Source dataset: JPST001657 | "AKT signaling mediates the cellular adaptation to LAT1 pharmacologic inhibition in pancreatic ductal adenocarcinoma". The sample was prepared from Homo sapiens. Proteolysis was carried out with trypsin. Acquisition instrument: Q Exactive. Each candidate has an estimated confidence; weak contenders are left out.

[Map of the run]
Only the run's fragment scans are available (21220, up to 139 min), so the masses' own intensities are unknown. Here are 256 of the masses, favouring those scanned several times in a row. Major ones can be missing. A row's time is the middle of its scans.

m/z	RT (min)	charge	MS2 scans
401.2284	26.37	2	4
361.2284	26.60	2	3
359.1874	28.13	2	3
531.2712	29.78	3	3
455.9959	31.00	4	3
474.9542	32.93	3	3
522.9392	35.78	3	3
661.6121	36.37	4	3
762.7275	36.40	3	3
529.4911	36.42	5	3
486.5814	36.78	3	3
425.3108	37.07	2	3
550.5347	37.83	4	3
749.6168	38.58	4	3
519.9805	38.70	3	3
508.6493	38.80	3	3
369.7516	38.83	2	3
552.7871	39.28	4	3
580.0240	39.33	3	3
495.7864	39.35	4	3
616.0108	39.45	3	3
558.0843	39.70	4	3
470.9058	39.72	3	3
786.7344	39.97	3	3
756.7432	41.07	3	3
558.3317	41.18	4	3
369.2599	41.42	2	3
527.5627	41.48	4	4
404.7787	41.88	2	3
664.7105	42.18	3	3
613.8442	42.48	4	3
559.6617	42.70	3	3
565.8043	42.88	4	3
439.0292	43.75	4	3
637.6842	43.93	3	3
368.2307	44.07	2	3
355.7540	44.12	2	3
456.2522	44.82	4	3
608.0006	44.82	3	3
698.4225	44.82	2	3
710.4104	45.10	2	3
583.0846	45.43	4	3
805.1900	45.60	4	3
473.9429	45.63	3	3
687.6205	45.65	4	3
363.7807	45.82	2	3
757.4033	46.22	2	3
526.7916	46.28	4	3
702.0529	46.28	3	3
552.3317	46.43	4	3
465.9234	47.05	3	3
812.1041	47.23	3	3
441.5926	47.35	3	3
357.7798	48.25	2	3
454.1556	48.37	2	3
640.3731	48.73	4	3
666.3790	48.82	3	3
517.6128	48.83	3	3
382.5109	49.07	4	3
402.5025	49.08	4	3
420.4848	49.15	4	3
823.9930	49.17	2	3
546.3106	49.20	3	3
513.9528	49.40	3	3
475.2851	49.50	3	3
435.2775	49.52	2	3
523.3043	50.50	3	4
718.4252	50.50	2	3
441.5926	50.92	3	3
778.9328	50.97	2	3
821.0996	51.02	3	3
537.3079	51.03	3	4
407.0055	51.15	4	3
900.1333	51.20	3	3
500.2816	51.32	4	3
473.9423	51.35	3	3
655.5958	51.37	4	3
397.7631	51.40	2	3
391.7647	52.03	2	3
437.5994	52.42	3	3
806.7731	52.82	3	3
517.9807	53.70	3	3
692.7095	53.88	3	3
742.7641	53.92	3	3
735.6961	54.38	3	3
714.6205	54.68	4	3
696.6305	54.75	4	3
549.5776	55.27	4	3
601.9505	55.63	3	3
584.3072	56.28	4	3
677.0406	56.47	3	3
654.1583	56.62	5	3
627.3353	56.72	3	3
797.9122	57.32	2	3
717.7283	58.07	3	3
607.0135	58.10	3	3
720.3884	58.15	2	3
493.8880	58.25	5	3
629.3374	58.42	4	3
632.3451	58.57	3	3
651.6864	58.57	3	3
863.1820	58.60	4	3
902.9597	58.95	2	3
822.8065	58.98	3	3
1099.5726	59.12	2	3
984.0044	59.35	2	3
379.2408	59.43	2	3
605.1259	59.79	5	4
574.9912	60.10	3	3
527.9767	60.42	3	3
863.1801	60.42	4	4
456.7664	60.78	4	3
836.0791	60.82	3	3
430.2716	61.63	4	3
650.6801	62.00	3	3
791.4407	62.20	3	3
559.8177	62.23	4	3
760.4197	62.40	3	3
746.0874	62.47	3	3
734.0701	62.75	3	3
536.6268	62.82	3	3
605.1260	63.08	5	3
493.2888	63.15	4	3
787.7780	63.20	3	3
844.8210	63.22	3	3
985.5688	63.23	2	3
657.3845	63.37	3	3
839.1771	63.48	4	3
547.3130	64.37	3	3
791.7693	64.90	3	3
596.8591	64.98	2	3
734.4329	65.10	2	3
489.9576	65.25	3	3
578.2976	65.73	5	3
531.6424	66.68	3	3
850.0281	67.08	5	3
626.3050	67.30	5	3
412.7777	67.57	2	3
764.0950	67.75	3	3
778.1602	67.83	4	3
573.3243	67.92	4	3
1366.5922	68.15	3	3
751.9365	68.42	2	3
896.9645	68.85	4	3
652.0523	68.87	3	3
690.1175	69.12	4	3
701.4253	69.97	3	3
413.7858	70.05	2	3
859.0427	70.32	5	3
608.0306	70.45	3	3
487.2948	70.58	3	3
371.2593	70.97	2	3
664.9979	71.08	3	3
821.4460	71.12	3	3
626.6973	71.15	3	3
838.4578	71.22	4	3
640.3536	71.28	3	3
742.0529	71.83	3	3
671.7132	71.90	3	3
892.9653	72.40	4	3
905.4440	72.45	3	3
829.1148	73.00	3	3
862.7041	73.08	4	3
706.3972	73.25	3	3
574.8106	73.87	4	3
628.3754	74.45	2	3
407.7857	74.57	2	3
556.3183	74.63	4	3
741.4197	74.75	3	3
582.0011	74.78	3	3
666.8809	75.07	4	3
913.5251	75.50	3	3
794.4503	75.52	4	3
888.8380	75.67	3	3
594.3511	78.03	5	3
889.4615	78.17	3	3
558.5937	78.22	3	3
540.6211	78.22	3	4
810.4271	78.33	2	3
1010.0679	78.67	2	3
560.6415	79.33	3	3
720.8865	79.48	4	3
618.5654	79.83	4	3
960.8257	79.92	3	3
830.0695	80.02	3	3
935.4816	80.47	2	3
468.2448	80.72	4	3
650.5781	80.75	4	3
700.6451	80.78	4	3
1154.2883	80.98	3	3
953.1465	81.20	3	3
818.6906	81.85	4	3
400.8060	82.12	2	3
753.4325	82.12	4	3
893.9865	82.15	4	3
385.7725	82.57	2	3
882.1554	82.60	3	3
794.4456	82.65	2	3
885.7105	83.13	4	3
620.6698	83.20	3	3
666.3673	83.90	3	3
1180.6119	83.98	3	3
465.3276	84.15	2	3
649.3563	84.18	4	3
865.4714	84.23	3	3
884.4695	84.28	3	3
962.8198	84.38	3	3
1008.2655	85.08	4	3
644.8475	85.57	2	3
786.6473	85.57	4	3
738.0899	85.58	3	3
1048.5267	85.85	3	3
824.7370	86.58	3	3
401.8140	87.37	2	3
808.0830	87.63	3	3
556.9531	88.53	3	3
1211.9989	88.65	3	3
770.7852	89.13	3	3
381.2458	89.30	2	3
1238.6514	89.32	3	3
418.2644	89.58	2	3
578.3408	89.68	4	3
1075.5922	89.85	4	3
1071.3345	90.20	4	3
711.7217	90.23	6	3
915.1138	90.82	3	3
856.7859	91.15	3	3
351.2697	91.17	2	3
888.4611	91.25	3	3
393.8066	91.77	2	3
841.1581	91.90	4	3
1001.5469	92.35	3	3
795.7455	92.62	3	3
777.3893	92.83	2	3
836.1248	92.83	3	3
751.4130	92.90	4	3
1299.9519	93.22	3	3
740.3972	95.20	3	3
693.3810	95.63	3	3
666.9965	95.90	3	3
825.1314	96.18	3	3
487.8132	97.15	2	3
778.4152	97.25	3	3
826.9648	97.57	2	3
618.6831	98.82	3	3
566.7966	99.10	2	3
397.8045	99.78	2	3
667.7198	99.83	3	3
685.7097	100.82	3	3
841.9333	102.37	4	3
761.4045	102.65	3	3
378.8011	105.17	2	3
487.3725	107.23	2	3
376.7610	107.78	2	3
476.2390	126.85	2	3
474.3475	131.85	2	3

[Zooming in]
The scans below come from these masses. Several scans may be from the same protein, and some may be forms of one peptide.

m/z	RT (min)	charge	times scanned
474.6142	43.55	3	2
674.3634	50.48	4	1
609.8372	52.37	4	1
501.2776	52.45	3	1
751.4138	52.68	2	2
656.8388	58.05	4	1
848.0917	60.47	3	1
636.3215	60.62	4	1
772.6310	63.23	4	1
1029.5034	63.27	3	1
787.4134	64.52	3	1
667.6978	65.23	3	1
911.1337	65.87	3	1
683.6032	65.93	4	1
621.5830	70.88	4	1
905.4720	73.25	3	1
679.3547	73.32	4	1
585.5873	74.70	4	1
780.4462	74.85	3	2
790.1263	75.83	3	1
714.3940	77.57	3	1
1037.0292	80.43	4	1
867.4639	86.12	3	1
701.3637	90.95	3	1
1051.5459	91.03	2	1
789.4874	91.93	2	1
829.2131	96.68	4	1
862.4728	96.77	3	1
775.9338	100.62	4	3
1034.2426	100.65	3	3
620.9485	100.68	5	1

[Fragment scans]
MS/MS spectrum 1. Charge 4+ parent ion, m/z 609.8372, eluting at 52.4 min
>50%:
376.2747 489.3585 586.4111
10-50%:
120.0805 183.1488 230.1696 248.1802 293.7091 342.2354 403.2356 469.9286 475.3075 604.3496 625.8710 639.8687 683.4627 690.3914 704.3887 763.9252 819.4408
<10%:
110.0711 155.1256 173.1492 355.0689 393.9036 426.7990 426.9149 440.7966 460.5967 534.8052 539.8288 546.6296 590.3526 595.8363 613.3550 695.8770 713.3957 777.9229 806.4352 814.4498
Peak identities: immonium H (110.0711), immonium F (120.0805), tag ion (230.1696), y3²⁺ (293.7091), y4²⁺ (342.2354), y1 (376.2747), b3²⁺ (440.7966), b4-H3PO4²⁺ (475.3075), y2 (489.3585), b5-H3PO4²⁺ (539.8288), y3 (586.4111), b6-H3PO4²⁺ (604.3496), b7-H3PO4²⁺ (639.8687), y4 (683.4627), b8-H3PO4²⁺ (704.3887), b9-H3PO4²⁺ (777.9229)
Peptide matches: {"[+229.1629]-RK[+229.1629]HS[+79.9663]EEAEFTPPLK[+229.1629]": "99%"}
Protein: DNA-directed RNA polymerase I subunit RPA43 (POLR1F, Q3B726)

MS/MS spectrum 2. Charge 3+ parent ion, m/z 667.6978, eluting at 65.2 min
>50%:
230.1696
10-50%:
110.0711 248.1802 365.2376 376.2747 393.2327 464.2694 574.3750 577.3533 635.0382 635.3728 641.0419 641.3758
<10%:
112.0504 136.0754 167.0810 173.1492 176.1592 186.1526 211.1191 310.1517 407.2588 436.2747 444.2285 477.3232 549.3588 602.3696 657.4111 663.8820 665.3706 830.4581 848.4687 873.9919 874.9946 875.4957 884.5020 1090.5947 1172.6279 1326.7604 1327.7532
Peak identities: immonium Y (136.0754), tag ion (230.1696), a1 (365.2376), y1 (376.2747), b1 (393.2327), y5-H3PO4²⁺ (407.2588), a2 (436.2747), b2 (464.2694), y2 (477.3232), a3 (549.3588), y3 (574.3750), b3 (577.3533), p-H3PO4³⁺ (635.0382), p-H3PO4³⁺ iso1 (635.3728), y4-H3PO4 (657.4111), y10-H3PO4²⁺ (663.8820), b10-H3PO4²⁺ (665.3706), b6-H2O (830.4581), b6 (848.4687), b8 (1090.5947), y10-H3PO4 (1326.7604), y10-H3PO4 iso1 (1327.7532)
Peptide matches: {"[+229.1629]-YALPSSLERT[+79.9663]PTK[+229.1629]": "99%"}
Protein: YEATS domain-containing protein 2 (YEATS2, Q9ULM3)

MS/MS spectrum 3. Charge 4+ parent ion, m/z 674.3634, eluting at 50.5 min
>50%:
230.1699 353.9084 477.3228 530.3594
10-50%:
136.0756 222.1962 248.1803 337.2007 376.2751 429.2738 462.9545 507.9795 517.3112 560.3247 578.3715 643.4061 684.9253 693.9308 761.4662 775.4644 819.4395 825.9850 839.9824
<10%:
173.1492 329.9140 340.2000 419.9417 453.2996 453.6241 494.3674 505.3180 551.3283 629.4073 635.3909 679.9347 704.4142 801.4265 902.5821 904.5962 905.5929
Peak identities: immonium Y (136.0756), tag ion (230.1699), b3³⁺ (353.9084), y1 (376.2751), b5³⁺ (429.2738), b6³⁺ (462.9545), y2 (477.3228), b7³⁺ (517.3112), b3²⁺ (530.3594), b8³⁺ (560.3247), y3 (578.3715), y4 (635.3909), b5²⁺ (643.4061), b6-H2O²⁺ (684.9253), b6²⁺ (693.9308), y5-H3PO4 (704.4142), b7²⁺ (775.4644), y6-H3PO4 (819.4395), b8²⁺ (839.9824)
Peptide matches: {"[+229.1629]-K[+229.1629]K[+229.1629]DPETYEVDS[+79.9663]GTTK[+229.1629]": "99%"}
Protein: DNA-directed RNA polymerase I subunit RPA43 (POLR1F, Q3B726)

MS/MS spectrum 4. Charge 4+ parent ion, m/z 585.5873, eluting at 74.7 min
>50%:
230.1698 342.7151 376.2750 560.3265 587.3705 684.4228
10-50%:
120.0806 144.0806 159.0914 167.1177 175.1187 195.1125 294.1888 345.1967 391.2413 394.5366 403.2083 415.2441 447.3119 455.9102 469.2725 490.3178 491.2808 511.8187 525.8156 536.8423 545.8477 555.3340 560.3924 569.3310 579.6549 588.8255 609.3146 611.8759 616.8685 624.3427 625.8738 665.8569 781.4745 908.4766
Peak identities: int. PP-CO (167.1177), int. PP (195.1125), tag ion (230.1698), y4²⁺ (294.1888), y5²⁺ (342.7151), y1 (376.2750), y6²⁺ (391.2413), b8-H3PO4²⁺ (469.2725), y3 (490.3178), b9-H3PO4²⁺ (525.8156), b10-H3PO4²⁺ (569.3310), y4 (587.3705), b10-H2O²⁺ (609.3146), b11-H3PO4²⁺ (625.8738), b11-H2O²⁺ (665.8569), y5 (684.4228), y6 (781.4745)
Peptide matches: {"[+229.1629]-VRPAS[+79.9663]TGGLSLLPPPPGGK[+229.1629]": "50%", "[+229.1629]-VRPAST[+79.9663]GGLSLLPPPPGGK[+229.1629]": "45%"}
The doubt is over which residue is modified.
Protein: Adaptin ear-binding coat-associated protein 2 (NECAP2, Q9NVZ3)

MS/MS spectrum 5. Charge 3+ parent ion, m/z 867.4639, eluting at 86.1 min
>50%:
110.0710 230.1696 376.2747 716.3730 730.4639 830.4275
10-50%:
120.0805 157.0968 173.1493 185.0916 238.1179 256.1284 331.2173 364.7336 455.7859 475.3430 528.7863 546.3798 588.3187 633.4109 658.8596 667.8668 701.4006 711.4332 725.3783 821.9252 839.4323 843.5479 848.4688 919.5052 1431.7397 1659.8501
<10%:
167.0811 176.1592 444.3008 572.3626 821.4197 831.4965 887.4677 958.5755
Peak identities: immonium F (120.0805), int. PS-CO (157.0968), int. PS-H2O (167.0811), int. PS (185.0916), tag ion (230.1696), int. PSA-H2O (238.1179), int. PSA (256.1284), b1 (331.2173), b4²⁺ (364.7336), y1 (376.2747), b2 (444.3008), b6-H3PO4²⁺ (455.7859), y2 (475.3430), y3 (546.3798), b3 (572.3626), y4 (633.4109), b10-H3PO4²⁺ (658.8596), b4-NH3 (711.4332), b11-H3PO4²⁺ (716.3730), y5 (730.4639), b13-H3PO4²⁺ (830.4275), y6 (843.5479), y7 (958.5755), b11-H3PO4 (1431.7397), b13-H3PO4 (1659.8501)
Peptide matches: {"[+229.1629]-TLQRLS[+79.9663]SGFDDIDLPSAVK[+229.1629]": "95%"}
Protein: Plakophilin-3 (PKP3, Q9Y446)

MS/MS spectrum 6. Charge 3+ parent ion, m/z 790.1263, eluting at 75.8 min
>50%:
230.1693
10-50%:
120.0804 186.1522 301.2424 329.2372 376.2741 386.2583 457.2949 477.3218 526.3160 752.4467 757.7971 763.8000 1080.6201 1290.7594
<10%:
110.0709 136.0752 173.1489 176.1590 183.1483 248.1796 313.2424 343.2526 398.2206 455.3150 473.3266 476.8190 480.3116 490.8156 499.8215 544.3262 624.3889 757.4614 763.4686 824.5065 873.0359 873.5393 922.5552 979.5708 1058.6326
Peak identities: immonium F (120.0804), tag ion (230.1693), a1 (301.2424), b1 (329.2372), y1 (376.2741), int. PK[+229.1629] (455.3150), b2 (457.2949), y2 (477.3218), b5-H3PO4²⁺ (490.8156), b3-H3PO4 (526.3160), y3 (624.3889), y5 (752.4467), p-H3PO4³⁺ (757.4614), p-H3PO4³⁺ iso1 (757.7971), y12²⁺ (824.5065), y13²⁺ (873.0359), y13²⁺ iso1 (873.5393), y7 (922.5552), y8 (979.5708), y9 (1080.6201), y11 (1290.7594)
Peptide matches: {"[+229.1629]-VQS[+79.9663]PK[+229.1629]PITGGLGAFTK[+229.1629]": "99%"}
Protein: YEATS domain-containing protein 2 (YEATS2, Q9ULM3)

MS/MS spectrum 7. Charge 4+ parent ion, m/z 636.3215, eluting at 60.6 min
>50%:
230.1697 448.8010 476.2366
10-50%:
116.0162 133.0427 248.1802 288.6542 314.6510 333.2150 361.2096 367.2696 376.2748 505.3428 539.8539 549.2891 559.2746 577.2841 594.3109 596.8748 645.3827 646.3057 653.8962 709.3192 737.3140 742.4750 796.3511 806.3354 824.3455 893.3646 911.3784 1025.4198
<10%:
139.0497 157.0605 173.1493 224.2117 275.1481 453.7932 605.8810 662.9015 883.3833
Peak identities: immonium C(cam) (133.0427), tag ion (230.1697), a1 (333.2150), b1 (361.2096), y2²⁺ (367.2696), y1 (376.2748), y3²⁺ (448.8010), b2 (476.2366), y4²⁺ (505.3428), y5-H3PO4²⁺ (539.8539), a3 (549.2891), b3-H2O (559.2746), b3 (577.2841), y6-H3PO4²⁺ (596.8748), y7-H3PO4²⁺ (653.8962), a4 (709.3192), b4 (737.3140), a5 (796.3511), b5-H2O (806.3354), b5 (824.3455), a6 (883.3833), b6-H2O (893.3646), b6 (911.3784), b7 (1025.4198)
Peptide matches: {"[+229.1629]-MDTC[+57.0215]SSNLNNS[+79.9663]IYK[+229.1629]K[+229.1629]": "99%"}
Protein: Proteinase-activated receptor 1 (F2R, P25116)

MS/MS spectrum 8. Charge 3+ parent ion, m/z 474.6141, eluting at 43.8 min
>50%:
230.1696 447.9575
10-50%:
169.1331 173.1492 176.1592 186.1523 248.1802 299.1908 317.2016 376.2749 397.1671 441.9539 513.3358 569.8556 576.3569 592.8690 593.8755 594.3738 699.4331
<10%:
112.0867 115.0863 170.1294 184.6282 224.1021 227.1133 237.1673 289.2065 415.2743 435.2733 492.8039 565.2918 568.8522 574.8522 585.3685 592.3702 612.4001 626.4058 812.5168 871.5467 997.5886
Peak identities: immonium R-NH3 (112.0867), tag ion (230.1696), b1 (397.1671), y5²⁺ (415.2743), p-H3PO4³⁺ (441.9539), y7²⁺ (513.3358), a3 (565.2918), y5-NH3 (812.5168)
Peptide matches: {"[+229.1629]-S[+79.9663]PVK[+229.1629]TVPR": "90%"}
Protein: Protein TASOR 2 (TASOR2, Q5VWN6)

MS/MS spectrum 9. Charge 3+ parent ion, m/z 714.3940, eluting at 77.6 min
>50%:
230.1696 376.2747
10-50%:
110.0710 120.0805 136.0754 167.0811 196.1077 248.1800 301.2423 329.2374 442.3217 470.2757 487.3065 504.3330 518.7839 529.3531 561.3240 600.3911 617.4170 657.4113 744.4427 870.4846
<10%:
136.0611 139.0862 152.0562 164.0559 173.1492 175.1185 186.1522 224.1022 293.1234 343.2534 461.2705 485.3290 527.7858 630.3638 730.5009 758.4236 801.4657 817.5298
Peak identities: tag ion (230.1696), a1 (301.2423), b1 (329.2374), y1 (376.2747), b2 (442.3217), y2-NH3 (487.3065), y2 (504.3330), b3 (529.3531), b4 (600.3911), y3 (617.4170), b5 (657.4113), y4 (730.5009), b6 (744.4427), b7 (801.4657), y5 (817.5298), b8-H3PO4 (870.4846)
Peptide matches: {"[+229.1629]-VLSAGSGS[+79.9663]PSATSILQK[+229.1629]": "90%", "[+229.1629]-VLSAGSGSPS[+79.9663]ATSILQK[+229.1629]": "5%"}
The doubt is over which residue is modified.
Protein: Synergin gamma (SYNRG, Q9UMZ2)

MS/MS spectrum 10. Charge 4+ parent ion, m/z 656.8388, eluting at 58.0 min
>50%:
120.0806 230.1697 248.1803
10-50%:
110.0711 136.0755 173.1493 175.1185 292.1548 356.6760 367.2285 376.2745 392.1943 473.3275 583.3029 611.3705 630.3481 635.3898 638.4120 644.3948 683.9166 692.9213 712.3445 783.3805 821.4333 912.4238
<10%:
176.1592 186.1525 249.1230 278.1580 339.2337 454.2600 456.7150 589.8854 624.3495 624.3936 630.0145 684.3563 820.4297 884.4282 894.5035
Peak identities: immonium H (110.0711), immonium F (120.0806), tag ion (230.1697), b3²⁺ (292.1548), a1 (339.2337), b4²⁺ (356.6760), b1 (367.2285), y1 (376.2745), b5²⁺ (392.1943), b2 (454.2600), b6²⁺ (456.7150), y2 (473.3275), b3 (583.3029), y7-H2O²⁺ (635.3898), y7²⁺ (644.3948), y8-H2O²⁺ (683.9166), y8²⁺ (692.9213), b4 (712.3445), b5 (783.3805), a6 (884.4282), b6 (912.4238)
Peptide matches: {"[+229.1629]-HSEEAEFT[+79.9663]PPLK[+229.1629]C[+57.0215]SPK[+229.1629]": "60%", "[+229.1629]-HSEEAEFTPPLK[+229.1629]C[+57.0215]S[+79.9663]PK[+229.1629]": "40%"}
The doubt is over which residue is modified.
Protein: DNA-directed RNA polymerase I subunit RPA43 (POLR1F, Q3B726)

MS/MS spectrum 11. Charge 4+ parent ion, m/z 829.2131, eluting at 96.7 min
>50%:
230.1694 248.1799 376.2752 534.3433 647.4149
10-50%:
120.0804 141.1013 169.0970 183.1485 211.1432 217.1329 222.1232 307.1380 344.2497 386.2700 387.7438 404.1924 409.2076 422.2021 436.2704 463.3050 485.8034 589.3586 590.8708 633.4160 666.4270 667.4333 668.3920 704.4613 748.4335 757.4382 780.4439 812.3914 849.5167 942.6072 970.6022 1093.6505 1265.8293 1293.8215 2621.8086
Peak identities: immonium F (120.0804), int. PL-CO (183.1485), int. PL (211.1432), tag ion (230.1694), y1 (376.2752), b1 (386.2700), b5²⁺ (387.7438), int. PPVD (409.2076), b6²⁺ (436.2704), y2 (463.3050), b7²⁺ (485.8034), y3 (534.3433), b9²⁺ (590.8708), b10²⁺ (647.4149), y6 (849.5167), a7 (942.6072), b7 (970.6022), y8 (1093.6505), a10 (1265.8293), b10 (1293.8215)
Peptide matches: {"[+229.1629]-RPPPPPVPLLPPGTS[+79.9663]PPVDPFTTLASK[+229.1629]": "80%", "[+229.1629]-RPPPPPVPLLPPGT[+79.9663]SPPVDPFTTLASK[+229.1629]": "10%"}
The doubt is over which residue is modified.
Protein: Synaptojanin-1 (SYNJ1, O43426)

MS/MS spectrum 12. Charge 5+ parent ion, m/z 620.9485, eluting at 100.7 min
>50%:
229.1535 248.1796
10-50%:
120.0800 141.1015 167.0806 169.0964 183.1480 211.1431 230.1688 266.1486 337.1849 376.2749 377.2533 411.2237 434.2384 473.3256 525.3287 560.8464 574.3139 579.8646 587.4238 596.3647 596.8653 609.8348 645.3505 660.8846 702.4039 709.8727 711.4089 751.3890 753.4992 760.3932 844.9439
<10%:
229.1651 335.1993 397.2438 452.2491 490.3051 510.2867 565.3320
Peak identities: int. PA-CO (141.1015), int. PA (169.0964), y2-H2O (211.1431), y2 (229.1535), tag ion (230.1688), int. PAP (266.1486), int. PAPA (337.1849), b3-H3PO4²⁺ (377.2533), y4 (397.2438), int. PALE (411.2237), int. PAPAP (434.2384), int. PSVPA (452.2491), b5²⁺ (510.2867), b6-H3PO4²⁺ (525.3287), b7-H3PO4²⁺ (560.8464), y6 (565.3320), b6²⁺ (574.3139), b1 (587.4238), b8-H3PO4²⁺ (596.3647), b8-H3PO4²⁺ iso1 (596.8653), b7²⁺ (609.8348), b8²⁺ (645.3505), b9-H3PO4²⁺ (660.8846), b9²⁺ (709.8727), b10-H3PO4²⁺ (711.4089), b10-H2O²⁺ (751.3890), b3-H3PO4 (753.4992), b10²⁺ (760.3932)
Peptide matches: {"[+229.1629]-K[+229.1629]PS[+79.9663]PAQAAETPALELPLPSVPAPAPL": "90%"}
Protein: Negative elongation factor B (NELFB, Q8WX92)

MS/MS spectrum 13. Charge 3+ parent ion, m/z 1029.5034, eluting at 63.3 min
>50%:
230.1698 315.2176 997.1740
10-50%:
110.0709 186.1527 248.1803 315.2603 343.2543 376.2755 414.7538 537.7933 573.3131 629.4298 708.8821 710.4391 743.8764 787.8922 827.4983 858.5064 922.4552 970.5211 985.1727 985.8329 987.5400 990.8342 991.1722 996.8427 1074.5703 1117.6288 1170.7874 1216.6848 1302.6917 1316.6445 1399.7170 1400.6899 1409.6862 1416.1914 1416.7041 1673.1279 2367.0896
Peak identities: tag ion (230.1698), y3²⁺ (315.2176), a1 (315.2603), b1 (343.2543), y1 (376.2755), b7²⁺ (537.7933), b8²⁺ (573.3131), y3 (629.4298), b4-NH3 (710.4391), y12-H3PO4²⁺ (743.8764), y5-H3PO4 (827.4983), b5 (858.5064), y16-H3PO4²⁺ (922.4552), b6-NH3 (970.5211), b6 (987.5400), p-H3PO4³⁺ (996.8427), p-H3PO4³⁺ iso1 (997.1740), y11-H3PO4 (1399.7170)
Peptide matches: {"[+229.1629]-LREVMESAVGNSSGSGQNEES[+79.9663]PRK[+229.1629]": "85%"}
Protein: F-box only protein 28 (FBXO28, Q9NVF7)

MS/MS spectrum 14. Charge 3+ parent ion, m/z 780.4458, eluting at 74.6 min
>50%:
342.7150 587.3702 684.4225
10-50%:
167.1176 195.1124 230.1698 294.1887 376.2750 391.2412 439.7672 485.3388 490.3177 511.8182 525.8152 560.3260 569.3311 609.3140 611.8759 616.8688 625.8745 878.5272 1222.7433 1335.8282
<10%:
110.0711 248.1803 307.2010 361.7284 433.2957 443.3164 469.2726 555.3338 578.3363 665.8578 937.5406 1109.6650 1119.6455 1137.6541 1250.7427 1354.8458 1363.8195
Peak identities: int. PP-CO (167.1176), int. PP (195.1124), tag ion (230.1698), y4²⁺ (294.1887), y5²⁺ (342.7150), b5-H3PO4²⁺ (361.7284), y1 (376.2750), y6²⁺ (391.2412), y2 (433.2957), y7²⁺ (439.7672), b8-H3PO4²⁺ (469.2726), b2 (485.3388), y3 (490.3177), b9-H3PO4²⁺ (525.8152), b10-H3PO4²⁺ (569.3311), y4 (587.3702), b10-H2O²⁺ (609.3140), b11-H3PO4²⁺ (625.8745), b11-H2O²⁺ (665.8578), y5 (684.4225), y7 (878.5272), b8-H3PO4 (937.5406), b10-H3PO4 (1137.6541), b11-H3PO4 (1250.7427), b12-H3PO4 (1363.8195)
Peptide matches: {"[+229.1629]-VRPAS[+79.9663]TGGLSLLPPPPGGK[+229.1629]": "95%", "[+229.1629]-VRPAST[+79.9663]GGLSLLPPPPGGK[+229.1629]": "5%"}
The doubt is over which residue is modified.
Protein: Adaptin ear-binding coat-associated protein 2 (NECAP2, Q9NVZ3)

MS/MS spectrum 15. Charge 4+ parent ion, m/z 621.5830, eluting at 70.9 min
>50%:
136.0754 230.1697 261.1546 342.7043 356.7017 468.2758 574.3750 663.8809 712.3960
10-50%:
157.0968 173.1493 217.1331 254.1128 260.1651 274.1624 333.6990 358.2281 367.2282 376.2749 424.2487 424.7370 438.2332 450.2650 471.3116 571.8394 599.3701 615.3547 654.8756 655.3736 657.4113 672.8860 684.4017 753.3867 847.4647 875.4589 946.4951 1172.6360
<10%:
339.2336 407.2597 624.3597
Against scan 2, the neutral mass is about 482.23 Da heavier. Recurring here: scan 2's y1 and y3. Shifted by that mass: scan 2's b1 to 875.4589 (b5 here), b2 to 946.4951 (b6 here).
Peak identities: immonium Y (136.0754), tag ion (230.1697), b3-H2O²⁺ (274.1624), a1 (339.2336), b4²⁺ (356.7017), b1 (367.2282), y1 (376.2749), y5-H3PO4²⁺ (407.2597), b5²⁺ (438.2332), b2-H2O (450.2650), b2 (468.2758), y8-H3PO4²⁺ (571.8394), y3 (574.3750), y9-H3PO4²⁺ (615.3547), y4-H3PO4 (657.4113), y10-H3PO4²⁺ (663.8809), a4 (684.4017), b4 (712.3960), a5 (847.4647), b5 (875.4589), b6 (946.4951)
Peptide matches: {"[+229.1629]-HTPFYALPSSLERT[+79.9663]PTK[+229.1629]": "95%"}
Protein: YEATS domain-containing protein 2 (YEATS2, Q9ULM3)

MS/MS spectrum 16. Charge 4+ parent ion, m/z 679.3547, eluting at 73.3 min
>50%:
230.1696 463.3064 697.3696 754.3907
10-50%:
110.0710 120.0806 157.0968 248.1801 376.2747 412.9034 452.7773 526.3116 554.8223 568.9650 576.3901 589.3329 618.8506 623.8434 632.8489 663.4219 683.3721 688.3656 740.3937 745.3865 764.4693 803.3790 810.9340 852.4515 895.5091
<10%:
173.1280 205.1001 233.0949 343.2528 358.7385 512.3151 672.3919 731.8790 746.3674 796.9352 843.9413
Peak identities: immonium F (120.0806), int. TM-CO (205.1001), tag ion (230.1696), int. TM (233.0949), b2²⁺ (358.7385), y1 (376.2747), b4²⁺ (452.7773), y2 (463.3064), b5²⁺ (526.3116), b6²⁺ (554.8223), y3 (576.3901), b7-H3PO4²⁺ (589.3329), b8-H3PO4²⁺ (632.8489), y4 (663.4219), b9-H3PO4²⁺ (697.3696), b10-H3PO4²⁺ (754.3907), y5 (764.4693), b10²⁺ (803.3790), b11-H3PO4²⁺ (810.9340), y6 (895.5091)
Peptide matches: {"[+229.1629]-K[+229.1629]ETSFGS[+79.9663]SENITMTSLSK[+229.1629]": "90%", "[+229.1629]-K[+229.1629]ETSFGSS[+79.9663]ENITMTSLSK[+229.1629]": "10%"}
The doubt is over which residue is modified.
Protein: Synergin gamma (SYNRG, Q9UMZ2)

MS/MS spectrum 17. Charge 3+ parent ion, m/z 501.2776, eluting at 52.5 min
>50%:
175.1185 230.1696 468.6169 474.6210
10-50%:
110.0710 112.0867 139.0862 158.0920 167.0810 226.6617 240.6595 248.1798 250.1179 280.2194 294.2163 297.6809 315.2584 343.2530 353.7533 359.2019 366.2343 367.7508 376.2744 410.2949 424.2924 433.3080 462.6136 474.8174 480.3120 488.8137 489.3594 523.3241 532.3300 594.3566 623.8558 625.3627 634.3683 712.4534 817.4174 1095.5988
Peak identities: immonium R-NH3 (112.0867), y1-NH3 (158.0920), y1 (175.1185), tag ion (230.1696), b1²⁺ (294.2163), y3 (359.2019), b2²⁺ (367.7508), b3²⁺ (424.2924), p-H3PO4³⁺ (468.6169), b4²⁺ (488.8137), b5-H3PO4²⁺ (523.3241), y7-H3PO4 (817.4174)
Peptide matches: {"[+229.1629]-K[+229.1629]FLES[+79.9663]PSR": "99%"}
Protein: YEATS domain-containing protein 2 (YEATS2, Q9ULM3)

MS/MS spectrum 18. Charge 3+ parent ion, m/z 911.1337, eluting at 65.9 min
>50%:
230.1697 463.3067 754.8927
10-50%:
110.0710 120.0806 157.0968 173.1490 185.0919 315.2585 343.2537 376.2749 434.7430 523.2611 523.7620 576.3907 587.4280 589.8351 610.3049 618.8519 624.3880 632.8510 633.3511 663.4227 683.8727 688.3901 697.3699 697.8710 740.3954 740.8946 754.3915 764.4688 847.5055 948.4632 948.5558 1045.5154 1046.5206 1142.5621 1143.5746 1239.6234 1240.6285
Peak identities: immonium F (120.0806), tag ion (230.1697), y1 (376.2749), y2 (463.3067), y3 (576.3907), b1 (587.4280), b8-H3PO4²⁺ (632.8510), b8-H3PO4²⁺ iso1 (633.3511), y4 (663.4227), b9-H3PO4²⁺ (697.3699), b9-H3PO4²⁺ iso1 (697.8710), b10-H3PO4²⁺ (754.3915), b10-H3PO4²⁺ iso1 (754.8927), y5 (764.4688), y6-CH4SO (847.5055), y7-CH4SO (948.5558)
Peptide matches: {"[+229.1629]-K[+229.1629]ETSFGSS[+79.9663]ENITM[+15.9949]TSLSK[+229.1629] isolated at M+1": "35%", "[+229.1629]-K[+229.1629]ETSFGS[+79.9663]SENITM[+15.9949]TSLSK[+229.1629] isolated at M+1": "25%", "[+229.1629]-K[+229.1629]ETS[+79.9663]FGSSENITM[+15.9949]TSLSK[+229.1629] isolated at M+1": "20%", "[+229.1629]-K[+229.1629]ET[+79.9663]SFGSSENITM[+15.9949]TSLSK[+229.1629] isolated at M+1": "15%"}
The doubt is over which residue is modified.
Protein: Synergin gamma (SYNRG, Q9UMZ2)

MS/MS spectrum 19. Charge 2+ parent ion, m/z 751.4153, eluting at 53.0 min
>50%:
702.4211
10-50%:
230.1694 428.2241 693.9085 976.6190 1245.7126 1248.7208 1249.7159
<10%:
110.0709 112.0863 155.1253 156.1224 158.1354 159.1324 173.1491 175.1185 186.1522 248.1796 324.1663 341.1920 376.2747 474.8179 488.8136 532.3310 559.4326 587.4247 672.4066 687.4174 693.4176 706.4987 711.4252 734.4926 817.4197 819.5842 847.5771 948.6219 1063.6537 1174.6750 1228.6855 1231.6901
Peak identities: immonium R-NH3 (112.0863), y1 (175.1185), tag ion (230.1694), y3-H3PO4 (341.1920), y4-H3PO4 (428.2241), b4²⁺ (488.8136), b5²⁺ (532.3310), a1 (559.4326), b1 (587.4247), p-H3PO4²⁺ (702.4211), a2 (706.4987), b2 (734.4926), y7-H3PO4 (817.4197), a3 (819.5842), b3 (847.5771), a4 (948.6219), b4 (976.6190), b5 (1063.6537)
Peptide matches: {"[+229.1629]-K[+229.1629]FLESPS[+79.9663]R": "99%"}
Protein: YEATS domain-containing protein 2 (YEATS2, Q9ULM3)

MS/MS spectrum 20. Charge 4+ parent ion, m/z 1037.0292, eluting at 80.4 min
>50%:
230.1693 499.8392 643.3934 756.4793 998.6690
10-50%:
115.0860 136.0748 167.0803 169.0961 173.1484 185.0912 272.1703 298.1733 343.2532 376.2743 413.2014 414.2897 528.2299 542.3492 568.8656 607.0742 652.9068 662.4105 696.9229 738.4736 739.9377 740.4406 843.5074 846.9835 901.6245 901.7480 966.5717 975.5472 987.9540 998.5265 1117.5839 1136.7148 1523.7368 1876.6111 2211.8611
Peak identities: immonium Y (136.0748), int. PS-H2O (167.0803), int. PA (169.0961), int. PS (185.0912), tag ion (230.1693), int. PSL (298.1733), b1 (343.2532), y1 (376.2743), int. PSLD (413.2014), b2 (414.2897), y5²⁺ (499.8392), int. PSLDD (528.2299), b3 (542.3492), b4 (643.3934), b5-H2O (738.4736), b5 (756.4793), b6 (843.5074), y4 (901.6245), y5 (998.6690), b8 (1117.5839)
Peptide matches: {"[+229.1629]-LAQTLSC[+57.0215]NYNQPSLDDVSVVDSSPASS[+79.9663]PPAK[+229.1629]K[+229.1629] isolated at M+2": "35%", "[+229.1629]-LAQTLSC[+57.0215]NYNQPSLDDVSVVDSS[+79.9663]PASSPPAK[+229.1629]K[+229.1629] isolated at M+2": "15%", "[+229.1629]-LAQTLSC[+57.0215]NYNQPS[+79.9663]LDDVSVVDSSPASSPPAK[+229.1629]K[+229.1629] isolated at M+2": "10%", "[+229.1629]-LAQTLSC[+57.0215]NYNQPSLDDVS[+79.9663]VVDSSPASSPPAK[+229.1629]K[+229.1629] isolated at M+2": "10%"}
The doubt is over which residue is modified.
Protein: Nesprin-2 (SYNE2, Q8WXH0), if the peptide is right

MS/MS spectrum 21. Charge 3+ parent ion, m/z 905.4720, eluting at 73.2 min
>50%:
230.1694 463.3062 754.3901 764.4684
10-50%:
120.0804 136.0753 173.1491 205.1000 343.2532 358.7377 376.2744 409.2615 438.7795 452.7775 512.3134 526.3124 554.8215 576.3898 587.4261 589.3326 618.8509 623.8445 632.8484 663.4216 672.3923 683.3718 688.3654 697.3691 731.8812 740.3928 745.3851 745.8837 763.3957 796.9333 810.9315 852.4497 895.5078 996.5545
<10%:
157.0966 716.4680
The same neutral mass as scan 16, in a different charge state and at about the same time. Shared peaks include that scan's b5²⁺, b6²⁺, y1, y2, y3, y4, y5 and y6.
Peak identities: immonium F (120.0804), tag ion (230.1694), b2²⁺ (358.7377), y1 (376.2744), b3²⁺ (409.2615), b4²⁺ (452.7775), y2 (463.3062), b5²⁺ (526.3124), b6²⁺ (554.8215), y3 (576.3898), b1 (587.4261), b7-H3PO4²⁺ (589.3326), b8-H3PO4²⁺ (632.8484), y4 (663.4216), b9-H3PO4²⁺ (697.3691), b2 (716.4680), b10-H3PO4²⁺ (754.3901), y5 (764.4684), b11-H3PO4²⁺ (810.9315), y6 (895.5078), y7 (996.5545)
Peptide matches: {"[+229.1629]-K[+229.1629]ETSFGS[+79.9663]SENITMTSLSK[+229.1629]": "85%", "[+229.1629]-K[+229.1629]ETSFGSS[+79.9663]ENITMTSLSK[+229.1629]": "15%"}
The doubt is over which residue is modified.
Protein: Synergin gamma (SYNRG, Q9UMZ2)

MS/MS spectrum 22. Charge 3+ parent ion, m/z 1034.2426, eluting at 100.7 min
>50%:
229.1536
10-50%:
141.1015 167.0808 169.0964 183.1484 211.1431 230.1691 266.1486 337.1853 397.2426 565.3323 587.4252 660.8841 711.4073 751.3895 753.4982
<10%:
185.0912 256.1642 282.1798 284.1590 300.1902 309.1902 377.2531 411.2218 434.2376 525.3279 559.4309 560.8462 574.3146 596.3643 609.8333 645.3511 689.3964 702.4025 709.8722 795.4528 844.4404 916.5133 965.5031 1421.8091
Same neutral mass as scan 12, at another charge and at about the same time. The peaks in common include that scan's b1, b6²⁺, b7²⁺, b8²⁺, b9²⁺, y2, y4 and y6.
Peak identities: int. PA-CO (141.1015), int. PS-H2O (167.0808), int. PA (169.0964), int. PS (185.0912), y2-H2O (211.1431), y2 (229.1536), tag ion (230.1691), int. PAP (266.1486), y3-H2O (282.1798), int. PSV (284.1590), y3 (300.1902), int. PAPA (337.1853), b3-H3PO4²⁺ (377.2531), y4 (397.2426), int. PALE (411.2218), int. PAPAP (434.2376), b6-H3PO4²⁺ (525.3279), a1 (559.4309), b7-H3PO4²⁺ (560.8462), y6 (565.3323), b6²⁺ (574.3146), b1 (587.4252), b8-H3PO4²⁺ (596.3643), b7²⁺ (609.8333), b8²⁺ (645.3511), b9-H3PO4²⁺ (660.8841), b9²⁺ (709.8722), b10-H3PO4²⁺ (711.4073), b10-H2O²⁺ (751.3895), b3-H3PO4 (753.4982), b12-H3PO4²⁺ (795.4528), b12²⁺ (844.4404), b14-H3PO4²⁺ (916.5133), b14²⁺ (965.5031), b10-H3PO4 (1421.8091)
Peptide matches: {"[+229.1629]-K[+229.1629]PS[+79.9663]PAQAAETPALELPLPSVPAPAPL": "99%"}
Protein: Negative elongation factor B (NELFB, Q8WX92)

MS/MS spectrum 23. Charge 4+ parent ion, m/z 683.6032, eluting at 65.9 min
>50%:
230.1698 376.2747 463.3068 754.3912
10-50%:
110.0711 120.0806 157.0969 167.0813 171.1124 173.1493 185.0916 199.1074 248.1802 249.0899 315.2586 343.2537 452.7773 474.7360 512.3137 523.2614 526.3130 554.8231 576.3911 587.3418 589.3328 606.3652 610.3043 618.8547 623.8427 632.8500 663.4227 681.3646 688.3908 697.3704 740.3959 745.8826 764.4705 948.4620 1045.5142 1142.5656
Peak identities: immonium F (120.0806), tag ion (230.1698), int. TM[+15.9949] (249.0899), y1 (376.2747), b4²⁺ (452.7773), y2 (463.3068), b5²⁺ (526.3130), b6²⁺ (554.8231), y3 (576.3911), b7-H3PO4²⁺ (589.3328), b8-H3PO4²⁺ (632.8500), y4 (663.4227), b9-H3PO4²⁺ (697.3704), b10-H3PO4²⁺ (754.3912), y5 (764.4705)
Peptide matches: {"[+229.1629]-K[+229.1629]ETSFGS[+79.9663]SENITM[+15.9949]TSLSK[+229.1629] isolated at M+1": "80%", "[+229.1629]-K[+229.1629]ETSFGSS[+79.9663]ENITM[+15.9949]TSLSK[+229.1629] isolated at M+1": "15%"}
The doubt is over which residue is modified.
Protein: Synergin gamma (SYNRG, Q9UMZ2)

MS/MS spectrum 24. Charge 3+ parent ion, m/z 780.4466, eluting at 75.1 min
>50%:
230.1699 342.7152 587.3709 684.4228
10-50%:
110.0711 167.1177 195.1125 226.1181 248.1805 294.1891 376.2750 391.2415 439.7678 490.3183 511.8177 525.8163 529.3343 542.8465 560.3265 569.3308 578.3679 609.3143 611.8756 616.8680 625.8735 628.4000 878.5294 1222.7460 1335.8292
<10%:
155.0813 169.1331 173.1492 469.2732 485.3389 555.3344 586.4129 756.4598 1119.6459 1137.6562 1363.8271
The same precursor as scan 14. A modification may sit on another residue here, which would move the fragments between the two sites. The peaks in common include that scan's y3, y4, y4²⁺, y5, y5²⁺, y6²⁺, y7 and y7²⁺.
Peak identities: int. PG (155.0813), int. PP-CO (167.1177), int. PP (195.1125), tag ion (230.1699), y4²⁺ (294.1891), y5²⁺ (342.7152), y1 (376.2750), y6²⁺ (391.2415), y7²⁺ (439.7678), b8-H3PO4²⁺ (469.2732), b2 (485.3389), y3 (490.3183), b9-H3PO4²⁺ (525.8163), b10-H3PO4²⁺ (569.3308), y4 (587.3709), b10-H2O²⁺ (609.3143), b11-H3PO4²⁺ (625.8735), y5 (684.4228), y7 (878.5294), b10-H3PO4 (1137.6562), b12-H3PO4 (1363.8271)
Peptide matches: {"[+229.1629]-VRPAST[+79.9663]GGLSLLPPPPGGK[+229.1629]": "50%", "[+229.1629]-VRPAS[+79.9663]TGGLSLLPPPPGGK[+229.1629]": "45%"}
The doubt is over which residue is modified.
Protein: Adaptin ear-binding coat-associated protein 2 (NECAP2, Q9NVZ3)

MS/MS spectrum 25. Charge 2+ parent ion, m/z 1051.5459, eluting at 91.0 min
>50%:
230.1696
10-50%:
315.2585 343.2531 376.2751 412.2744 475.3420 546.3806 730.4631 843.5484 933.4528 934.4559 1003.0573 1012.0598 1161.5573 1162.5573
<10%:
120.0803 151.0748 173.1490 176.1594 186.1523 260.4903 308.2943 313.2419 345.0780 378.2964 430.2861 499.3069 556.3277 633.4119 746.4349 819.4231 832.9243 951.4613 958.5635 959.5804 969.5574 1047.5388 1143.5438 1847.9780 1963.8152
Compared with scan 5, this peptide measures about 498.29 Da lighter. Shared peaks include that scan's y1, y2, y3, y4, y5 and y6.
Peak identities: immonium F (120.0803), tag ion (230.1696), a1 (315.2585), b1 (343.2531), y1 (376.2751), b2-H2O (412.2744), b2 (430.2861), y2 (475.3420), b3-H3PO4 (499.3069), y3 (546.3806), b4-H3PO4 (556.3277), y4 (633.4119), y5 (730.4631), y6 (843.5484), b7-H3PO4 (933.4528), b7-H3PO4 iso1 (934.4559), b9-H3PO4 (1161.5573), b9-H3PO4 iso1 (1162.5573)
Peptide matches: {"[+229.1629]-LSS[+79.9663]GFDDIDLPSAVK[+229.1629]": "85%", "[+229.1629]-LS[+79.9663]SGFDDIDLPSAVK[+229.1629]": "15%"}
The doubt is over which residue is modified.
Protein: Plakophilin-3 (PKP3, Q9Y446)

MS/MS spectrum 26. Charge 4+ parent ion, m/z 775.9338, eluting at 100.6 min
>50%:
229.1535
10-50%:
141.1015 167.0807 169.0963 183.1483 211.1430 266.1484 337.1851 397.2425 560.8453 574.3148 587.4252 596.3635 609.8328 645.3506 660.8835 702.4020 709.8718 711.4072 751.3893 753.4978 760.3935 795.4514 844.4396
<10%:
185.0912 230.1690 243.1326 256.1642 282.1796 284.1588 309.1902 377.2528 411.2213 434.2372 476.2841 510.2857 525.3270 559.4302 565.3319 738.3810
The same neutral mass as scan 12, in a different charge state and at about the same time. The peaks in common include that scan's b6²⁺, b7²⁺, b8²⁺, b9²⁺, b10²⁺, y2, y4 and y6.
Peak identities: int. PA-CO (141.1015), int. PS-H2O (167.0807), int. PA (169.0963), int. PS (185.0912), y2-H2O (211.1430), y2 (229.1535), tag ion (230.1690), int. LE (243.1326), int. PAP (266.1484), y3-H2O (282.1796), int. PSV (284.1588), int. PAPA (337.1851), b3-H3PO4²⁺ (377.2528), y4 (397.2425), int. PALE (411.2213), int. PAPAP (434.2372), b5²⁺ (510.2857), b6-H3PO4²⁺ (525.3270), a1 (559.4302), b7-H3PO4²⁺ (560.8453), y6 (565.3319), b6²⁺ (574.3148), b1 (587.4252), b8-H3PO4²⁺ (596.3635), b7²⁺ (609.8328), b8²⁺ (645.3506), b9-H3PO4²⁺ (660.8835), b9²⁺ (709.8718), b10-H3PO4²⁺ (711.4072), b10-H2O²⁺ (751.3893), b3-H3PO4 (753.4978), b10²⁺ (760.3935), b12-H3PO4²⁺ (795.4514), b12²⁺ (844.4396)
Peptide matches: {"[+229.1629]-K[+229.1629]PS[+79.9663]PAQAAETPALELPLPSVPAPAPL": "90%"}
Protein: Negative elongation factor B (NELFB, Q8WX92)

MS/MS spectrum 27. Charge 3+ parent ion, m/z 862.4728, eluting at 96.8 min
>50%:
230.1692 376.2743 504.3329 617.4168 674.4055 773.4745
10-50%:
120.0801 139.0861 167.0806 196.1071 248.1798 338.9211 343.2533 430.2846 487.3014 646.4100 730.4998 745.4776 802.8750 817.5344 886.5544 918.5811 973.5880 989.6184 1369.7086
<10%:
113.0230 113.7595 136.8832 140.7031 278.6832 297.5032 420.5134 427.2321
Against scan 9, this peptide measures about 444.24 Da heavier. Recurring here: that scan's y1, y2, y3, y4 and y5. Shifted by that mass: that scan's b1 to 773.4745 (b5 here), b2 to 886.5544 (b6 here), b3 to 973.5880 (b7 here).
Peak identities: immonium F (120.0801), tag ion (230.1692), b1 (343.2533), y1 (376.2743), b2 (430.2846), y2-NH3 (487.3014), y2 (504.3329), y3 (617.4168), a4 (646.4100), b4 (674.4055), y4 (730.4998), a5 (745.4776), b5 (773.4745), y5 (817.5344), b6 (886.5544), y6 (918.5811), b7 (973.5880), y7 (989.6184)
Peptide matches: {"[+229.1629]-LSPFVLSAGSGS[+79.9663]PSATSILQK[+229.1629]": "60%", "[+229.1629]-LSPFVLSAGS[+79.9663]GSPSATSILQK[+229.1629]": "20%", "[+229.1629]-LSPFVLSAGSGSPS[+79.9663]ATSILQK[+229.1629]": "15%"}
The doubt is over which residue is modified.
Protein: Synergin gamma (SYNRG, Q9UMZ2)

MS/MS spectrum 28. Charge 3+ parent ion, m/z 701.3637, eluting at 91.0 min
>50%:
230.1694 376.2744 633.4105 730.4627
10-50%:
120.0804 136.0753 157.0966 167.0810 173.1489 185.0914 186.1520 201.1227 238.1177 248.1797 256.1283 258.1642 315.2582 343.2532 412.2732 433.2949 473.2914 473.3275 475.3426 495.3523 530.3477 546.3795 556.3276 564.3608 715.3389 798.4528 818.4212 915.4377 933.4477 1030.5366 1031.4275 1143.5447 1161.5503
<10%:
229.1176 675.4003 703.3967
Same neutral mass as scan 25, in a different charge state and at about the same time. A modification may sit on another residue here, which would move the fragments between the two sites. Recurring here: that scan's b1, y1, y2, y3, y4 and y5.
Peak identities: immonium F (120.0804), int. PS-CO (157.0966), int. PS-H2O (167.0810), int. PS (185.0914), int. DI-CO (201.1227), int. DI (229.1176), tag ion (230.1694), int. PSA-H2O (238.1177), int. PSA (256.1283), a1 (315.2582), b1 (343.2532), y1 (376.2744), b2-H3PO4 (412.2732), y2 (475.3426), y3 (546.3795), b4-H3PO4 (556.3276), y4 (633.4105), b5-H3PO4 (703.3967), y5 (730.4627), b6-H3PO4 (818.4212), b7-H3PO4 (933.4477), b7 (1031.4275), b9-H3PO4 (1161.5503)
Peptide matches: {"[+229.1629]-LS[+79.9663]SGFDDIDLPSAVK[+229.1629]": "75%", "[+229.1629]-LSS[+79.9663]GFDDIDLPSAVK[+229.1629]": "20%"}
The doubt is over which residue is modified.
Protein: Plakophilin-3 (PKP3, Q9Y446)

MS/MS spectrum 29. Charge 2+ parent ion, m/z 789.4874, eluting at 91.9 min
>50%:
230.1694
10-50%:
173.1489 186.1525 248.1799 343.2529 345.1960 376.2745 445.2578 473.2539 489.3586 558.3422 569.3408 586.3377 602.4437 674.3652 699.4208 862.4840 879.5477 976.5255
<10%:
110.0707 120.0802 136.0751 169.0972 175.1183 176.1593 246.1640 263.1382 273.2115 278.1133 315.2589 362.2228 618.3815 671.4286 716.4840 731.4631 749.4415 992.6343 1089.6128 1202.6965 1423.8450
Peak identities: immonium Y (136.0751), tag ion (230.1694), int. YN (278.1133), b1 (345.1960), y1 (376.2745), a2 (445.2578), b2 (473.2539), y2 (489.3586), a3 (558.3422), b3 (586.3377), y3 (602.4437), a4 (671.4286), b4 (699.4208), y4 (716.4840), b5 (862.4840), y5 (879.5477), b6 (976.5255), y6 (992.6343), b7 (1089.6128), b8 (1202.6965)
Peptide matches: {"[+229.1629]-DQLIYNLLK[+229.1629]": "99%"}
Protein: L-lactate dehydrogenase A chain (LDHA, P00338)

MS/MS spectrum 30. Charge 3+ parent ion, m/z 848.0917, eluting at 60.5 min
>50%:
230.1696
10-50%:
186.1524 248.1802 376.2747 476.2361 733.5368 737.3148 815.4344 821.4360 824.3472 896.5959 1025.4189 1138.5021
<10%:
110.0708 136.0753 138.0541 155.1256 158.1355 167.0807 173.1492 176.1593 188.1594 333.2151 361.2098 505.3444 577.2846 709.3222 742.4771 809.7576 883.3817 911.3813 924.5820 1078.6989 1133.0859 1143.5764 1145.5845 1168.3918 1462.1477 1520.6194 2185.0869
Same neutral mass as scan 7, in a different charge state and at about the same time. Recurring here: that scan's b2, b3, b4, b5, b6, b7, y1 and y4²⁺.
Peak identities: immonium Y (136.0753), tag ion (230.1696), a1 (333.2151), b1 (361.2098), y1 (376.2747), b2 (476.2361), y4²⁺ (505.3444), b3 (577.2846), a4 (709.3222), y2 (733.5368), b4 (737.3148), p-H3PO4³⁺ (815.4344), b5 (824.3472), a6 (883.3817), y3 (896.5959), b6 (911.3813), b7 (1025.4189), y5-H3PO4 (1078.6989), b8 (1138.5021)
Peptide matches: {"[+229.1629]-MDTC[+57.0215]SSNLNNS[+79.9663]IYK[+229.1629]K[+229.1629]": "99%"}
Protein: Proteinase-activated receptor 1 (F2R, P25116)

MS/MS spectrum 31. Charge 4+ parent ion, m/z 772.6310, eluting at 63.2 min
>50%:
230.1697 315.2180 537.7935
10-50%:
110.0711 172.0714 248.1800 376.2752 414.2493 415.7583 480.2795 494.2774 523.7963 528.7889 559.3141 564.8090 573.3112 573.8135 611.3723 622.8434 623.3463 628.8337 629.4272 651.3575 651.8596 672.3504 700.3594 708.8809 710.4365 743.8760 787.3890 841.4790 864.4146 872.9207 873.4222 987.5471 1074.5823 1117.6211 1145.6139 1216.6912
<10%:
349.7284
Peak identities: int. GN (172.0714), tag ion (230.1697), y3²⁺ (315.2180), y4-H3PO4²⁺ (349.7284), y1 (376.2752), y5-H3PO4²⁺ (414.2493), b6²⁺ (494.2774), b7-H2O²⁺ (528.7889), b7²⁺ (537.7935), b8²⁺ (573.3112), b8²⁺ iso1 (573.8135), b3-NH3 (611.3723), b9²⁺ (622.8434), b9²⁺ iso1 (623.3463), y3 (629.4272), b10²⁺ (651.3575), b10²⁺ iso1 (651.8596), y11-H3PO4²⁺ (700.3594), b4-NH3 (710.4365), y12-H3PO4²⁺ (743.8760), y13-H3PO4²⁺ (787.3890), b5-NH3 (841.4790), y15-H3PO4²⁺ (872.9207), y15-H3PO4²⁺ iso1 (873.4222), b6 (987.5471), b7 (1074.5823), a8 (1117.6211), b8 (1145.6139)
Peptide matches: {"[+229.1629]-LREVMESAVGNSSGSGQNEES[+79.9663]PRK[+229.1629] isolated at M+1": "98%"}
Protein: F-box only protein 28 (FBXO28, Q9NVF7)

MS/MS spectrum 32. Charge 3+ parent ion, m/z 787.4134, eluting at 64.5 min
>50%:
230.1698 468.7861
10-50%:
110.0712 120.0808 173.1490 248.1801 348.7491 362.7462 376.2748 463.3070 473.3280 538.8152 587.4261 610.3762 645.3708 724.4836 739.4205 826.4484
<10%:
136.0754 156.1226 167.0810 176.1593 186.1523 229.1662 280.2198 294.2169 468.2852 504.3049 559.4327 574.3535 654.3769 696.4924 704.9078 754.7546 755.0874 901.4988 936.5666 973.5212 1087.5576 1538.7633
Peak identities: immonium H (110.0712), immonium F (120.0808), tag ion (230.1698), b1²⁺ (294.2169), b2²⁺ (362.7462), y1 (376.2748), y2 (463.3070), b4²⁺ (468.7861), b5²⁺ (504.3049), b6-H3PO4²⁺ (538.8152), a1 (559.4327), b1 (587.4261), y3 (610.3762), b8-H3PO4²⁺ (645.3708), a2 (696.4924), b2 (724.4836), y4 (739.4205), p-H3PO4³⁺ (754.7546), p-H3PO4³⁺ iso1 (755.0874), y5 (826.4484), b4 (936.5666), y6 (973.5212), y7 (1087.5576), y12-H3PO4 (1538.7633)
Peptide matches: {"[+229.1629]-K[+229.1629]HPDAS[+79.9663]VNFSEFSK[+229.1629]": "99%"}
Protein: High mobility group protein B1 (HMGB1, P09429)

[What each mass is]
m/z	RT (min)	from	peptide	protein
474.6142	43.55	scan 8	[+229.1629]-S[+79.9663]PVK[+229.1629]TVPR	TASOR2
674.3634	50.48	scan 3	[+229.1629]-K[+229.1629]K[+229.1629]DPETYEVDS[+79.9663]GTTK[+229.1629]	POLR1F
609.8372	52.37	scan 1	[+229.1629]-RK[+229.1629]HS[+79.9663]EEAEFTPPLK[+229.1629]	POLR1F
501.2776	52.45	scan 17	[+229.1629]-K[+229.1629]FLES[+79.9663]PSR	YEATS2
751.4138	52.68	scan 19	[+229.1629]-K[+229.1629]FLESPS[+79.9663]R	YEATS2
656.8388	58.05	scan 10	[+229.1629]-HSEEAEFT[+79.9663]PPLK[+229.1629]C[+57.0215]SPK[+229.1629] (site uncertain)	POLR1F
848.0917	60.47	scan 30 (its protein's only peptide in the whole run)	[+229.1629]-MDTC[+57.0215]SSNLNNS[+79.9663]IYK[+229.1629]K[+229.1629]	F2R (rests on one peptide)
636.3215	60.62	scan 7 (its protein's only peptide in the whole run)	[+229.1629]-MDTC[+57.0215]SSNLNNS[+79.9663]IYK[+229.1629]K[+229.1629]	F2R (rests on one peptide)
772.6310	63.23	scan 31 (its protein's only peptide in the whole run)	[+229.1629]-LREVMESAVGNSSGSGQNEES[+79.9663]PRK[+229.1629] isolated at M+1	FBXO28 (rests on one peptide)
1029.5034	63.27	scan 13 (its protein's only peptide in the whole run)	[+229.1629]-LREVMESAVGNSSGSGQNEES[+79.9663]PRK[+229.1629]	FBXO28 (rests on one peptide)
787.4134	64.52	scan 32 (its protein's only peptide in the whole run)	[+229.1629]-K[+229.1629]HPDAS[+79.9663]VNFSEFSK[+229.1629]	HMGB1 (rests on one peptide)
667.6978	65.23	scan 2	[+229.1629]-YALPSSLERT[+79.9663]PTK[+229.1629]	YEATS2
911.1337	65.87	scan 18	[+229.1629]-K[+229.1629]ETSFGSS[+79.9663]ENITM[+15.9949]TSLSK[+229.1629] isolated at M+1 (site uncertain)	SYNRG
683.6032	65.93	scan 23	[+229.1629]-K[+229.1629]ETSFGS[+79.9663]SENITM[+15.9949]TSLSK[+229.1629] isolated at M+1 (site uncertain)	SYNRG
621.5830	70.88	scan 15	[+229.1629]-HTPFYALPSSLERT[+79.9663]PTK[+229.1629]	YEATS2
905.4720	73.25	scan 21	[+229.1629]-K[+229.1629]ETSFGS[+79.9663]SENITMTSLSK[+229.1629] (site uncertain)	SYNRG
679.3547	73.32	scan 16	[+229.1629]-K[+229.1629]ETSFGS[+79.9663]SENITMTSLSK[+229.1629] (site uncertain)	SYNRG
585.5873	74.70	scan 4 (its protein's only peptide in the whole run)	[+229.1629]-VRPAS[+79.9663]TGGLSLLPPPPGGK[+229.1629] (site uncertain)	NECAP2 (rests on one peptide)
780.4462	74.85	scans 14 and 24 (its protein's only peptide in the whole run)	[+229.1629]-VRPAS[+79.9663]TGGLSLLPPPPGGK[+229.1629] (site uncertain)	NECAP2 (rests on one peptide)
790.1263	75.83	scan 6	[+229.1629]-VQS[+79.9663]PK[+229.1629]PITGGLGAFTK[+229.1629]	YEATS2
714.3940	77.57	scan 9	[+229.1629]-VLSAGSGS[+79.9663]PSATSILQK[+229.1629] (site uncertain)	SYNRG
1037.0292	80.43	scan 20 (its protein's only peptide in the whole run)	[+229.1629]-LAQTLSC[+57.0215]NYNQPSLDDVSVVDSSPASS[+79.9663]PPAK[+229.1629]K[+229.1629] isolated at M+2 (only a guess)	SYNE2, if the peptide is right (rests on one peptide)
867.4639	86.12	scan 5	[+229.1629]-TLQRLS[+79.9663]SGFDDIDLPSAVK[+229.1629]	PKP3
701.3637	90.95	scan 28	[+229.1629]-LS[+79.9663]SGFDDIDLPSAVK[+229.1629] (site uncertain)	PKP3
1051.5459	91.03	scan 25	[+229.1629]-LSS[+79.9663]GFDDIDLPSAVK[+229.1629] (site uncertain)	PKP3
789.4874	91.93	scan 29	[+229.1629]-DQLIYNLLK[+229.1629]	LDHA
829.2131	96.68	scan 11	[+229.1629]-RPPPPPVPLLPPGTS[+79.9663]PPVDPFTTLASK[+229.1629] (site uncertain)	SYNJ1
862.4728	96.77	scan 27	[+229.1629]-LSPFVLSAGSGS[+79.9663]PSATSILQK[+229.1629] (site uncertain)	SYNRG
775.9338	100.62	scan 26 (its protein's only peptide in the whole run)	[+229.1629]-K[+229.1629]PS[+79.9663]PAQAAETPALELPLPSVPAPAPL	NELFB (rests on one peptide)
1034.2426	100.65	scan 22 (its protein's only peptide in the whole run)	[+229.1629]-K[+229.1629]PS[+79.9663]PAQAAETPALELPLPSVPAPAPL	NELFB (rests on one peptide)
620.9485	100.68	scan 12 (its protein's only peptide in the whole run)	[+229.1629]-K[+229.1629]PS[+79.9663]PAQAAETPALELPLPSVPAPAPL	NELFB (rests on one peptide)

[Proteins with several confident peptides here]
- Scans 1, 3 and 10: 3 peptides of DNA-directed RNA polymerase I subunit RPA43 (POLR1F, Q3B726). These scans cover residues 232-246 and 313-330 of its 338 residues.
- Scans 2, 6, 15, 17 and 19: 4 peptides of YEATS domain-containing protein 2 (YEATS2, Q9ULM3). These scans cover residues 114-121, 394-410 and 573-588 of its 1422 residues.
- Scans 5, 25 and 28: 2 peptides of Plakophilin-3 (PKP3, Q9Y446). These scans cover residues 308-326 of its 797 residues.
- Scans 9, 16, 18, 21, 23 and 27: 3 peptides of Synergin gamma (SYNRG, Q9UMZ2). These scans cover residues 908-946 of its 1314 residues.